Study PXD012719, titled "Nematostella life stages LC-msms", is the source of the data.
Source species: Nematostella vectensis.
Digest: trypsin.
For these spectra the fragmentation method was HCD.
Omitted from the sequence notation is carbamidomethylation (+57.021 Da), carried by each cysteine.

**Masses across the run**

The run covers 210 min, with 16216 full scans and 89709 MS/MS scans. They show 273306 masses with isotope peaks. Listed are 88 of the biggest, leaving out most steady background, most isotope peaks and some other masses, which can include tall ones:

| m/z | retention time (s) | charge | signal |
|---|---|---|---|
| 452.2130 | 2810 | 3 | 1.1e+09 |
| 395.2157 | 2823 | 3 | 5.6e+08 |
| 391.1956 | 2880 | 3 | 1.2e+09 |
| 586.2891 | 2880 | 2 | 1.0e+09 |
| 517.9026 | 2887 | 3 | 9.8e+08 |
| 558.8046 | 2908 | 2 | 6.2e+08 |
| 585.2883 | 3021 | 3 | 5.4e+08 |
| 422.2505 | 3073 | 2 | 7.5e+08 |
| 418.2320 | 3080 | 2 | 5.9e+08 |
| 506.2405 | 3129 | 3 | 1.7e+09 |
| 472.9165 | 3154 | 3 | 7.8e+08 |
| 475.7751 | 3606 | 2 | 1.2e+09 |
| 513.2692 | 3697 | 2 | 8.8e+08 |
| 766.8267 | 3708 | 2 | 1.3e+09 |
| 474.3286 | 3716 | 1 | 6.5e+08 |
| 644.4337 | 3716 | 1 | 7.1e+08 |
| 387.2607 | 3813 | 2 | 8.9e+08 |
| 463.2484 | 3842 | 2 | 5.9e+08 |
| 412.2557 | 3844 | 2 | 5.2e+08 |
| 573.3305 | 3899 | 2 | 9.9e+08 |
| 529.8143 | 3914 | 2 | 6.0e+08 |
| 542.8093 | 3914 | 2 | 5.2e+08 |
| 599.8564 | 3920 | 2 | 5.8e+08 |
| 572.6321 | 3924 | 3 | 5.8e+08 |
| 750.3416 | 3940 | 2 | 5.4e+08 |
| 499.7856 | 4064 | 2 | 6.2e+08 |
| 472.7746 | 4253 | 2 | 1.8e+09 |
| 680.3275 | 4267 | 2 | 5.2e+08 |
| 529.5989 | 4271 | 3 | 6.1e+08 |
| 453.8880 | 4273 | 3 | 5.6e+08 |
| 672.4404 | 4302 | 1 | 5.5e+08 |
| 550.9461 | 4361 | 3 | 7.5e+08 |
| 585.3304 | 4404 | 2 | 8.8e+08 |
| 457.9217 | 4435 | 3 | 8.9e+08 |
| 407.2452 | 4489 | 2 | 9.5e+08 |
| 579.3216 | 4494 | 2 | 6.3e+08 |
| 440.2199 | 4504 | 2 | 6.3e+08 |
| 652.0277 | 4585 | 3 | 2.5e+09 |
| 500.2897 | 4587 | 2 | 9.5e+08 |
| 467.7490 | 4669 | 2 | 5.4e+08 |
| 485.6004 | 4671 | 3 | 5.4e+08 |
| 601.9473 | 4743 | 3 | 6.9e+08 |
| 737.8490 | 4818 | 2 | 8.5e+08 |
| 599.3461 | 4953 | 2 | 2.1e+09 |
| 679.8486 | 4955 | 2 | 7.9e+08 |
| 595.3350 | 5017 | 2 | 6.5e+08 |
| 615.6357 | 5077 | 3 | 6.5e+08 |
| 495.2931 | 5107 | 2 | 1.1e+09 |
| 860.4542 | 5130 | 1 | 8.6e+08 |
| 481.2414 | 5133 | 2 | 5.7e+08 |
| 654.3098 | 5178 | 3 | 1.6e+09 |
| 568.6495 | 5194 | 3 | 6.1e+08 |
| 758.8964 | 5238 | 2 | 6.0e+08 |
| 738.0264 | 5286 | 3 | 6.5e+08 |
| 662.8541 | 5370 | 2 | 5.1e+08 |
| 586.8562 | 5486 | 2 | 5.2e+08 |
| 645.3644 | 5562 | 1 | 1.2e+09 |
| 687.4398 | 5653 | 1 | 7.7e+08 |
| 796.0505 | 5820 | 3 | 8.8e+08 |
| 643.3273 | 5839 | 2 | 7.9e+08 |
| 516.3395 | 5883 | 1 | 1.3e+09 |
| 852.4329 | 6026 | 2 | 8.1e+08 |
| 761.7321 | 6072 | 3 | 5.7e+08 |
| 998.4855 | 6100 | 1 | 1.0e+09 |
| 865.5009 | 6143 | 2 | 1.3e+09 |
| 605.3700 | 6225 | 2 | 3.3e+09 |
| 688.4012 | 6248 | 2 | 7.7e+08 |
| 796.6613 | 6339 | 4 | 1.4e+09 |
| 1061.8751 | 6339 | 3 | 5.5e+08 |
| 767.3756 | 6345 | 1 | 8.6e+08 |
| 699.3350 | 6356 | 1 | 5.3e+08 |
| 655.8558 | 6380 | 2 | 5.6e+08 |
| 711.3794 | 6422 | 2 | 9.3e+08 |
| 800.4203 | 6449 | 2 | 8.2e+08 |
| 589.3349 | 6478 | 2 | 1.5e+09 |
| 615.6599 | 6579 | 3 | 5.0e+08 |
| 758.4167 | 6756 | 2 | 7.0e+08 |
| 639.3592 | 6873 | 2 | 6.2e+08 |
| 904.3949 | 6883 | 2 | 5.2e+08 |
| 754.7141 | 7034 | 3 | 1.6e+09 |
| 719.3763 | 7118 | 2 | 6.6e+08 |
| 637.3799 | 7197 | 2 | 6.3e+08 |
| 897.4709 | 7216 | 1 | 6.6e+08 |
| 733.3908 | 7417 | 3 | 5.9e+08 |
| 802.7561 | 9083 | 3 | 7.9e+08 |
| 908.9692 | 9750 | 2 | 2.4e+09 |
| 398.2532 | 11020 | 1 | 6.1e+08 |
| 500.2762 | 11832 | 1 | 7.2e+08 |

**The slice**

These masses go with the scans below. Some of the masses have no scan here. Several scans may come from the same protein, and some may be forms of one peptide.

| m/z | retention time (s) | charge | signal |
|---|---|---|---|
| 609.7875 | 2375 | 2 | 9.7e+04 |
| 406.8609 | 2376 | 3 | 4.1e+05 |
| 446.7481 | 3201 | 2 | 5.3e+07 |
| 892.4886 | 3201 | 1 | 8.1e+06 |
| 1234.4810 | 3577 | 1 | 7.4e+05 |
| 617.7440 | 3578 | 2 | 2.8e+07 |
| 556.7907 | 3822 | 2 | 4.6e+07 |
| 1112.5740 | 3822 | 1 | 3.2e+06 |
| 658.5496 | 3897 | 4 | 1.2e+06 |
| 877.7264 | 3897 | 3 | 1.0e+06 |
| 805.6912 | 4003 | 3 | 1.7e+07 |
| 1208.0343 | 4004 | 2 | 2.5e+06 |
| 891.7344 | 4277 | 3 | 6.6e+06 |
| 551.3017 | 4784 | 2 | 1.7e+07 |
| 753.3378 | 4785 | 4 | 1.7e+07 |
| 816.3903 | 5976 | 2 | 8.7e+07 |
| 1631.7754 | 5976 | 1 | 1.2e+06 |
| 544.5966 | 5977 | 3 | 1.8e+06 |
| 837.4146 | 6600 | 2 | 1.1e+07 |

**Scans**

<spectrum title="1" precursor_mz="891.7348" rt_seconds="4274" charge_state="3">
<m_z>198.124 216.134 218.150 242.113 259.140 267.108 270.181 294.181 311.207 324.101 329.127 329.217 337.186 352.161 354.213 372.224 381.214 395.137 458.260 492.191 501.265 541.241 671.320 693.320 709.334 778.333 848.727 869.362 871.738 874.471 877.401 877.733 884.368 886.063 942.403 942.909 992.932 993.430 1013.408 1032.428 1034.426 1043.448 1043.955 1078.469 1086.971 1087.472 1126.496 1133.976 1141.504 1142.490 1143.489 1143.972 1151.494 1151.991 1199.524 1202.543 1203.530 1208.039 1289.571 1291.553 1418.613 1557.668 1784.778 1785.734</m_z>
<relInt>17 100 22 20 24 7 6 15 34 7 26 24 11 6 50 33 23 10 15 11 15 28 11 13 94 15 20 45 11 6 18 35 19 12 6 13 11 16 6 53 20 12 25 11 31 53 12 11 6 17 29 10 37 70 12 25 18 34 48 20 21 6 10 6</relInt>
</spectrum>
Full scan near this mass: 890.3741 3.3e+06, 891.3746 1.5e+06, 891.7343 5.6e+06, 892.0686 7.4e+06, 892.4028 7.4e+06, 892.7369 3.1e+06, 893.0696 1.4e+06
Ion assignments: y2 +AK 218.150, y3 +Y 381.214, y4 +C 541.241, y6 +PA 709.334, y7 +C 869.362, y8 +Y 1032.428, y10 +GI 1202.543, y11 +S 1289.571, y12 +E 1418.613, y13++ +H 778.333, y16++ +VND 942.403, y17++ +T 992.932, y18++ +T 1043.448, y19++ +S 1086.971, y20++ +E 1151.494, y21++ +L 1208.039, b2 +SK(carb) 259.140, b3 +L 372.224, b4 +E 501.265, y15-NH3++ 884.368, y19-NH3++ 1078.469, y20-H2O++ 1142.490, y21-NH3++ 1199.524, b2-NH3 242.113, b3-H2O 354.213, precursor-NH3+++ 886.063, internal-HE 267.108, internal-YC 324.101, internal-CPA 329.127, internal-ACY 395.137, internal-YCPA 492.191, y16++ isotope 942.909, y17++ isotope 993.430, y18++ isotope 1043.955, y19++ isotope 1087.472, y20++ isotope 1151.991
Likeliest peptide: SK(carb)LESTTVNDHESGIYCPACYAK
Reliability: low, 45%
Lower-ranked matches: (carb)-SKLESTTVNDHESGIYCPACYAK (very low, 25%)
The doubt is over which residue is modified.

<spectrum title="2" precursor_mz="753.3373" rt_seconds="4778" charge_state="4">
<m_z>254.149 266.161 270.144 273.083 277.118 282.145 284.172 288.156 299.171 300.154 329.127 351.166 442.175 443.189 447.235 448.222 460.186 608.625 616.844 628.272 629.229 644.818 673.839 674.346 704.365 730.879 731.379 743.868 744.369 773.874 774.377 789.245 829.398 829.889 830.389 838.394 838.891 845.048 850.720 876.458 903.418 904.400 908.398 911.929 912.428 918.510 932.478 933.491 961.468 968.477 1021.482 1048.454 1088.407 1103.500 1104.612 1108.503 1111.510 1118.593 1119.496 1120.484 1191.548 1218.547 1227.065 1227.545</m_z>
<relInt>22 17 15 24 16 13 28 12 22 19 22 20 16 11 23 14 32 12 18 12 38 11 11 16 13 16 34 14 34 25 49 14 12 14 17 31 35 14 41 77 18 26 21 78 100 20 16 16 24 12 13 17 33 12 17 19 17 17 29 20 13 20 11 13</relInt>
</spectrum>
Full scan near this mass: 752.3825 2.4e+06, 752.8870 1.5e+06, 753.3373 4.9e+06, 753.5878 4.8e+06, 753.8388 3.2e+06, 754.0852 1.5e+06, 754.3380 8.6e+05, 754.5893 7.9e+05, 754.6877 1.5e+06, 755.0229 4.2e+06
Ion assignments: y2 +HK 284.172, y3 +Y 447.235, y6 +NNV 774.377, y8 +CN 1048.454, y9 +A 1119.496, y10 +V 1218.547, y11++ +K 673.839, y13++ +AE 773.874, y14++ +E 838.394, y15++ +F 911.929, y16++ +V 961.468, y19++ +GNE 1111.510, y20++ +C 1191.548, y21++ +A 1227.065, y22+++ +P 850.720, b3 +EGI 300.154, b4 +C 460.186, b6 +PA 628.272, b10 1088.407, y2-H2O 266.161, y14-H2O++ 829.398, y14-NH3++ 829.889, y15-NH3++ 903.418, b3-H2O 282.145, b4-H2O 442.175, internal-CPA 329.127, internal-PACGNE 629.229, y11++ isotope 674.346, y14-NH3++ isotope 830.389, y14++ isotope 838.891, y15++ isotope 912.428
Likeliest peptide: EGICPACGNEVFEAEKVACNNNVYHK picked at isotope +1
Reliability: high, 98%
Lower-ranked matches: none

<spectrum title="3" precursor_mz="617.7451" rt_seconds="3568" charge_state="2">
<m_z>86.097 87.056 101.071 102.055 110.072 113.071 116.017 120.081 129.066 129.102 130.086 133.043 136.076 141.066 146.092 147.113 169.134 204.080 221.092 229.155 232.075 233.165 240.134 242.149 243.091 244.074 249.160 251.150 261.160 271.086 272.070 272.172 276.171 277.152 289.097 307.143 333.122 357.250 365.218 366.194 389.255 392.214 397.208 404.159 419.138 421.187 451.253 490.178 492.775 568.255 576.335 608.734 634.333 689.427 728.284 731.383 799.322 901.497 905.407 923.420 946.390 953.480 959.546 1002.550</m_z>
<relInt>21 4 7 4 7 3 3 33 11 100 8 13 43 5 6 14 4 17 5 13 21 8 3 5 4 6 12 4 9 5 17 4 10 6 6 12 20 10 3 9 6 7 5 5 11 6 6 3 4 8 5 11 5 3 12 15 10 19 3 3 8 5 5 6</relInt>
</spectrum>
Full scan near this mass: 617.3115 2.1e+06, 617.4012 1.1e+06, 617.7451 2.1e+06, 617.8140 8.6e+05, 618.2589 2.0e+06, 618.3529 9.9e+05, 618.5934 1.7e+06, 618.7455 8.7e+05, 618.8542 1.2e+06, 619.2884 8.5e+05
Ion assignments: y1 +K 147.113, y2 +C 307.143, y3 +N 421.187, y4 +F 568.255, y5 +C 728.284, y6 +A 799.322, y7 +F 946.390, b2 +QC 289.097, y1-H2O 129.102, y1-NH3 130.086, y3-NH3 404.159, b2-H2O 271.086, b2-NH3 272.070, b3-NH3 419.138, b4-NH3 490.178, a1 101.071, precursor-H2O++ 608.734, imm(N) 87.056, imm(F) 120.081, imm(C(cam)) 133.043
Likeliest peptide: QCFACFNCK
Reliability: high, 99%
Lower-ranked matches: none

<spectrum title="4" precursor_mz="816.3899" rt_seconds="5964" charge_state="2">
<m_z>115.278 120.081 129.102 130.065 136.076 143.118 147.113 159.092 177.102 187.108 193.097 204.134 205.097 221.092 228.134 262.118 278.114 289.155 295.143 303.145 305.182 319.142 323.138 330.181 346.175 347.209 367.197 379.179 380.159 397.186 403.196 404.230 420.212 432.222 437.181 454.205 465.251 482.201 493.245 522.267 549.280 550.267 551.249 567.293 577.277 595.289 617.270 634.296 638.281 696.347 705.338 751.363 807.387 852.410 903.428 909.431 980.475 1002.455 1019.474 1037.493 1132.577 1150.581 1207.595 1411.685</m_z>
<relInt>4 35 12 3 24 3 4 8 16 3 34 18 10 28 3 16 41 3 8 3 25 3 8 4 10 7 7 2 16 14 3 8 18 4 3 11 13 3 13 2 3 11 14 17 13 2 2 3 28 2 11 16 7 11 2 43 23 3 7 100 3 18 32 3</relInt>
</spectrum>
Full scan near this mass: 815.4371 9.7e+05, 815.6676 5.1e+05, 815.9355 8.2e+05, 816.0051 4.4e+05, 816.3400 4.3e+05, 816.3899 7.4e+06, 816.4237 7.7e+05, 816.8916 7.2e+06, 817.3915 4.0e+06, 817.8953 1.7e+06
Ion assignments: y1 +K 147.113, y2 +G 204.134, y3 +T 305.182, y4 +D 420.212, y5 +M 551.249, y6 +S 638.281, y7 +L 751.363, y8 +T 852.410, y9 +G 909.431, y10 +A 980.475, y11 +G 1037.493, y12 +L 1150.581, y13 +G 1207.595, y15 +GF 1411.685, b2 +GY 221.092, b3 +G 278.114, b5 +FG 482.201, b6 +L 595.289, y1-H2O 129.102, y2-NH3 187.108, y11-H2O 1019.474, y12-H2O 1132.577, b6-H2O 577.277, b7-H2O 634.296, b8-H2O 705.338, a2 193.097, a5 454.205, a6 567.293, precursor-H2O++ 807.387, internal-GF-CO 177.102, internal-GF 205.097, internal-GLG 228.134, internal-GFG 262.118, imm(F) 120.081, imm(Y) 136.076
Likeliest peptide: GYGFGLGAGTLSMDTGK
Reliability: high, 99%
Lower-ranked matches: none

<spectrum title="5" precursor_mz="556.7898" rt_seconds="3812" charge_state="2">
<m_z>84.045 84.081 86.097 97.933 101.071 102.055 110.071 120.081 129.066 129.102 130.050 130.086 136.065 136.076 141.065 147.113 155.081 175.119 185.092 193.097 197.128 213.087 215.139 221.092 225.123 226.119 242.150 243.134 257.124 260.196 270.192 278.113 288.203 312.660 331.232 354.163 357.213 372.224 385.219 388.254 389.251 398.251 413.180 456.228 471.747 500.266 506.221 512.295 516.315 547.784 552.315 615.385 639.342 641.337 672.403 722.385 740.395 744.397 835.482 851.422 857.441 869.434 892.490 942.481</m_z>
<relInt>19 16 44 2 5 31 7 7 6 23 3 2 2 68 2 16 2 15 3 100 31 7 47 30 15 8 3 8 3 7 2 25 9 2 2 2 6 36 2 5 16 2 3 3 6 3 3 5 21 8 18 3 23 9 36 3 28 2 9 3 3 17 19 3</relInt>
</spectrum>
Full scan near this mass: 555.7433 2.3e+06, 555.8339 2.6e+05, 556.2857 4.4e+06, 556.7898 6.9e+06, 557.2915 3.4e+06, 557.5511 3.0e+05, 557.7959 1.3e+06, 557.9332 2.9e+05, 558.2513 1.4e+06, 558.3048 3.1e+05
Ion assignments: y1 +K 147.113, y2 +L 260.196, y3 +A 331.232, y4 +G 388.254, y6 +GA 516.315, y7 +V 615.385, y8 +G 672.403, y10 +GY 892.490, b2 +GY 221.092, b3 +G 278.113, y1-H2O 129.102, y1-NH3 130.086, a2 193.097, precursor-H2O++ 547.784, internal-GA-CO 101.071, internal-GA 129.066, internal-GAL 242.150, internal-GAGA 257.124, imm(K-NH3) 84.081, imm(L/I) 86.097, imm(Y) 136.076
Likeliest peptide: GYGYGVGAGALK
Reliability: high, 99%
Lower-ranked matches: none

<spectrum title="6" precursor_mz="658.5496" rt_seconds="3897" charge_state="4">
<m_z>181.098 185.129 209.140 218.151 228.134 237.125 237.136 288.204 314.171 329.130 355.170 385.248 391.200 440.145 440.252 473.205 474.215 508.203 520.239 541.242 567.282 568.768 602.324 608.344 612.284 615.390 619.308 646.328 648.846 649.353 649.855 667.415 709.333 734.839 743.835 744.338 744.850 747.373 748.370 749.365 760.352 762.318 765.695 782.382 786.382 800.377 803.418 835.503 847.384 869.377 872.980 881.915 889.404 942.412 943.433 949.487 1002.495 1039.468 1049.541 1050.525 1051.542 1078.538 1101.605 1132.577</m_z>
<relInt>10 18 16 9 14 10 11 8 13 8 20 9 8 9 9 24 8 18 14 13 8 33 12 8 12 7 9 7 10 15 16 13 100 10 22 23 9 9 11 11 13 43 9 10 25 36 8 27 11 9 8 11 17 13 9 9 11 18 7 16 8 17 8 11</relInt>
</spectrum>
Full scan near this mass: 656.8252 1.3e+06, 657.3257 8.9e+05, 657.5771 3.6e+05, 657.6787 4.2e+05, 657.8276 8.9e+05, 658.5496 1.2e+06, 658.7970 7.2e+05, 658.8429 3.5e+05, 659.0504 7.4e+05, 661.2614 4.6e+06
Ion assignments: y2 +AK 218.151, y4 +CY 541.242, y5 +A 612.284, y6 +P 709.333, y6++ 355.170, y7 +C 869.377, b14++ 743.835, b15++ +I 800.377, b16++ +Y 881.915, y8-NH3++ 508.203, b4-H2O 440.252, b14-H2O++ 734.839, internal-CPA 329.130, b14++ isotope 744.338
Likeliest peptide: SKLESTTVN(deam)DHESGIYCPACYAK
Reliability: very low, 30%
Lower-ranked matches: none

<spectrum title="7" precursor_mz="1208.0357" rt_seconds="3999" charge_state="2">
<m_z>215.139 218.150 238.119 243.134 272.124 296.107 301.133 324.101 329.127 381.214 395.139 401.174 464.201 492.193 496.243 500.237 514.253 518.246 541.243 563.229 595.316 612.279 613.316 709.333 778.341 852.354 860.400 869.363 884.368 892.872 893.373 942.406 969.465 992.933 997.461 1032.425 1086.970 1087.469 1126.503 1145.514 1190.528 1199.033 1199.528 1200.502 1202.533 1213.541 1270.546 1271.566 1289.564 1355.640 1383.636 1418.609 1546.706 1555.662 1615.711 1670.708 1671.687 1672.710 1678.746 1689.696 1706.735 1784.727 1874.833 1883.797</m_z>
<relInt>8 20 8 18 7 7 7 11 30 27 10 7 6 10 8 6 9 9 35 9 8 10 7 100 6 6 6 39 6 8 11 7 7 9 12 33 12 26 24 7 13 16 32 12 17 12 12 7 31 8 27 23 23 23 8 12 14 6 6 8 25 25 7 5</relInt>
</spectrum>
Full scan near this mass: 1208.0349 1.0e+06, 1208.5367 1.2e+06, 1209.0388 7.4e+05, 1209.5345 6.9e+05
Ion assignments: y2 +AK 218.150, y3 +Y 381.214, y4 +C 541.243, y5 +A 612.279, y6 +P 709.333, y7 +C 869.363, y8 +Y 1032.425, y9 +I 1145.514, y10 +G 1202.533, y11 +S 1289.564, y12 +E 1418.609, y13 +H 1555.662, y13++ 778.341, y14 +D 1670.708, y15 +N 1784.727, y15++ 892.872, y16 +V 1883.797, y16++ 942.406, y17++ +T 992.933, y19++ +ST 1086.970, b2 +LE 243.134, b8 860.400, b9 +H 997.461, b10 +E 1126.503, b11 +S 1213.541, b12 +G 1270.546, b13 +I 1383.636, b14 +Y 1546.706, b15 +C 1706.735, b17 +PA 1874.833, y11-H2O 1271.566, y15-NH3++ 884.368, b5-H2O 514.253, b6-H2O 613.316, b15-NH3 1689.696, a2 215.139, a9 969.465, a13 1355.640, a15 1678.746, precursor-H2O++ 1199.033, precursor-NH3++ 1199.528, internal-YC-CO 296.107, internal-YC 324.101, internal-CPA 329.127, internal-ACY 395.139, internal-YCPA 492.193, internal-PACYA 563.229, y15++ isotope 893.373, y19++ isotope 1087.469
Likeliest peptide: LESTTVNDHESGIYCPACYAK
Reliability: high, 99%
Lower-ranked matches: none

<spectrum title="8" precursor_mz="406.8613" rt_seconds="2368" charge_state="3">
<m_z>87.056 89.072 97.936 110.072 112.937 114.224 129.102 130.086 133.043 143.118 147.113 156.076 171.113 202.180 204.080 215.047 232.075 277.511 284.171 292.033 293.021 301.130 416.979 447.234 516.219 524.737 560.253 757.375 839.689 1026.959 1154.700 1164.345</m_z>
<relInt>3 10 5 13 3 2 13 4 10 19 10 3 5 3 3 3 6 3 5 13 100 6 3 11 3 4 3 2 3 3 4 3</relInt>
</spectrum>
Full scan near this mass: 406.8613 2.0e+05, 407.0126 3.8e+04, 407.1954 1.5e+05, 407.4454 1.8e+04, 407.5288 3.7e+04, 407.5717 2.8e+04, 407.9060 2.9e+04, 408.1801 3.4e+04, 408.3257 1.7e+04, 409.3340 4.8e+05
Ion assignments: y1 +K 147.113, y2 +H 284.171, y3 +Y 447.234, y8++ 524.737, y9++ +A 560.253, b2 +VA 171.113, y1-H2O 129.102, y1-NH3 130.086, y8-NH3++ 516.219, a2 143.118, imm(N) 87.056, imm(H) 110.072, imm(C(cam)) 133.043
Likeliest peptide: VACNNNVYHK
Reliability: fairly high, 95%
Lower-ranked matches: none

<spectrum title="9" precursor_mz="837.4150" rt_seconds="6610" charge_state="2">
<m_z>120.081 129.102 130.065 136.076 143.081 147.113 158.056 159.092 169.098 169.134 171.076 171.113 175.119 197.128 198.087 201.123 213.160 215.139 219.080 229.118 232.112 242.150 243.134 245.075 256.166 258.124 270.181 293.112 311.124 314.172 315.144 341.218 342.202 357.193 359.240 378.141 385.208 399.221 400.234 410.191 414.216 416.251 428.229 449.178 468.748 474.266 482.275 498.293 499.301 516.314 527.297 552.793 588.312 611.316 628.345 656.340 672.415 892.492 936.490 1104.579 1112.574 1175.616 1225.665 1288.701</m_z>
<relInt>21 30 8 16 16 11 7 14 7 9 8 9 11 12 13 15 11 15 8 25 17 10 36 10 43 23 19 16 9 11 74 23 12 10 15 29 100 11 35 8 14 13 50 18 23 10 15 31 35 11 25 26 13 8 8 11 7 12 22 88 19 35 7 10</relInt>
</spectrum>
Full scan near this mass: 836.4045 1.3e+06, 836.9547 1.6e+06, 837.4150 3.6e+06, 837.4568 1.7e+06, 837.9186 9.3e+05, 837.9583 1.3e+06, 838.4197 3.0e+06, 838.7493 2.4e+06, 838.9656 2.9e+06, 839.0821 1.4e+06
Ion assignments: y1 +K 147.113, y6 516.314, y10 892.492, y12 +GY 1112.574, y13 +L 1225.665, b1 +(carb)-N 158.056, b3 +YG 378.141, b4 +A 449.178, y1-H2O 129.102, imm(Y) 136.076
Likeliest peptide: (carb)-NYGALGYGYGVGAGALK
Reliability: low, 40%
Lower-ranked matches: none

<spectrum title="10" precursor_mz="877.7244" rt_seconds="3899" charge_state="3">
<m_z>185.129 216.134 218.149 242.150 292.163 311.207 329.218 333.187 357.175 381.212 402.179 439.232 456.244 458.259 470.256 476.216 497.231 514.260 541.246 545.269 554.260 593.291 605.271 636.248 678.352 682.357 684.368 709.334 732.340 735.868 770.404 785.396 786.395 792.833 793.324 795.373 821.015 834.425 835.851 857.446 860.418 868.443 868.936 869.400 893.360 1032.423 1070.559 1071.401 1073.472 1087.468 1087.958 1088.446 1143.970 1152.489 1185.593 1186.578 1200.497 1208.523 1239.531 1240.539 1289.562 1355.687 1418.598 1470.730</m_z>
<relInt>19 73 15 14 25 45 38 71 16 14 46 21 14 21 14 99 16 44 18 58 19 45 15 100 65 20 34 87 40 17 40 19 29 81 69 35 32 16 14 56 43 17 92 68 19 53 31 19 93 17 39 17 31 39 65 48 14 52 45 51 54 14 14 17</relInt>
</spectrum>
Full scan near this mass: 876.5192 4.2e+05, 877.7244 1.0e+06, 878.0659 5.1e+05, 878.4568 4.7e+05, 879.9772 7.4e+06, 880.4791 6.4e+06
Compared with scan 7, this peptide measures about 216.09 Da heavier. The peaks in common include that scan's y2, y3, y4, y6, y8, y11 and y12.
Ion assignments: y2 +AK 218.149, y3 +Y 381.212, y4 +C 541.246, y6 +PA 709.334, y8 +YC 1032.423, y11 +SGI 1289.562, y12 +E 1418.598, y14++ +DH 835.851, y15++ +N(deam) 893.360, y19++ 1087.468, y21++ +LE 1208.523, b2 +SK 216.134, b3 +L 329.218, b4 +E 458.259, b3-H2O 311.207
Likeliest peptide: SKLESTTVN(deam)DHESGIYCPACYAK
Reliability: high, 98%
Lower-ranked matches: none

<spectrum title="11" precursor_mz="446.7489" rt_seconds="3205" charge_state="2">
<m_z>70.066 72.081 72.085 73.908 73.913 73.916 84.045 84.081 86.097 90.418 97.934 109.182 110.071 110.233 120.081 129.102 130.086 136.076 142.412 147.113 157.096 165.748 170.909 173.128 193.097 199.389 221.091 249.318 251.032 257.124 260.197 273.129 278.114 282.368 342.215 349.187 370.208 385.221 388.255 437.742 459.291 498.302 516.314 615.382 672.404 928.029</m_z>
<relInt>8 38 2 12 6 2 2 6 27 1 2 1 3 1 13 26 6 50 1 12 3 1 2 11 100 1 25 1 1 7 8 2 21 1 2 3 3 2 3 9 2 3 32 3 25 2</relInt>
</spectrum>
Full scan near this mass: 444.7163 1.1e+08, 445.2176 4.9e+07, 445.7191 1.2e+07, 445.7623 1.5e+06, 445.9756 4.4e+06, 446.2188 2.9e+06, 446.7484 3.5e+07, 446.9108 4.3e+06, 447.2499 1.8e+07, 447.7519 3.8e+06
Against scan 5, the neutral mass is about 220.08 Da lighter. Shared peaks include scan 5's b2, b3, y1, y2, y4, y6, y7 and y8.
Ion assignments: y1 +K 147.113, y2 +L 260.197, y4 +GA 388.255, y5 +A 459.291, y6 +G 516.314, y7 +V 615.382, y8 +G 672.404, b2 +GY 221.091, b3 +G 278.114, y1-H2O 129.102, y1-NH3 130.086, a2 193.097, precursor-H2O++ 437.742, internal-GV 157.096, internal-GAGA 257.124, imm(V) 72.081, imm(K-NH3) 84.081, imm(L/I) 86.097, imm(Y) 136.076
Likeliest peptide: GYGVGAGALK
Reliability: high, 99%
Lower-ranked matches: none

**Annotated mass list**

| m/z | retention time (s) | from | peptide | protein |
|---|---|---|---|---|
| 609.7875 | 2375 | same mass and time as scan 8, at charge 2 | VACNNNVYHK | muscle Lim 1.2 |
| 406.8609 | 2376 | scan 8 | VACNNNVYHK | muscle Lim 1.2 |
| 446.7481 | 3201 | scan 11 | GYGVGAGALK | muscle Lim 1.2 |
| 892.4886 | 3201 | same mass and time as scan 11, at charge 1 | GYGVGAGALK | muscle Lim 1.2 |
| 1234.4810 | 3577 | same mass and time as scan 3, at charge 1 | QCFACFNCK | muscle Lim 1.2 |
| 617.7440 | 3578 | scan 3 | QCFACFNCK | muscle Lim 1.2 |
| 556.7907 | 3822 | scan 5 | GYGYGVGAGALK | muscle Lim 1.2 |
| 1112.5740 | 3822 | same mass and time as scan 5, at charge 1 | GYGYGVGAGALK | muscle Lim 1.2 |
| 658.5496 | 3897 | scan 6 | SKLESTTVN(deam)DHESGIYCPACYAK (only a guess) | muscle Lim 1.2, if the peptide is right |
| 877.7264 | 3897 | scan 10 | SKLESTTVN(deam)DHESGIYCPACYAK | muscle Lim 1.2 |
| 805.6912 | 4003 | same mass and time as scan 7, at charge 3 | LESTTVNDHESGIYCPACYAK | muscle Lim 1.2 |
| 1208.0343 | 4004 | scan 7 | LESTTVNDHESGIYCPACYAK | muscle Lim 1.2 |
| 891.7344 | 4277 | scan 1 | SK(carb)LESTTVNDHESGIYCPACYAK (only a guess) | muscle Lim 1.2, if the peptide is right |
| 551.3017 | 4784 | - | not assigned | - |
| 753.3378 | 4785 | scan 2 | EGICPACGNEVFEAEKVACNNNVYHK picked at isotope +1 | muscle Lim 1.2 |
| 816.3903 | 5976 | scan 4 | GYGFGLGAGTLSMDTGK | muscle Lim 1.2 |
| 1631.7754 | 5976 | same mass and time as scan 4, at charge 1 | GYGFGLGAGTLSMDTGK | muscle Lim 1.2 |
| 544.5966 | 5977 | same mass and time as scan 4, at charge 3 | GYGFGLGAGTLSMDTGK | muscle Lim 1.2 |
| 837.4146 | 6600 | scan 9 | (carb)-NYGALGYGYGVGAGALK (only a guess) | muscle Lim 1.2, if the peptide is right |

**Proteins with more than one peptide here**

- Scans 2, 3, 4, 5, 7, 8, 10 and 11: 8 peptides of Cysteine and glycine-rich protein (muscle Lim 1.2, I2G9D7). These scans cover residues 71-87, 112-169 and 175-186 of its 190 residues. Scans 1, 6 and 9 may belong here too.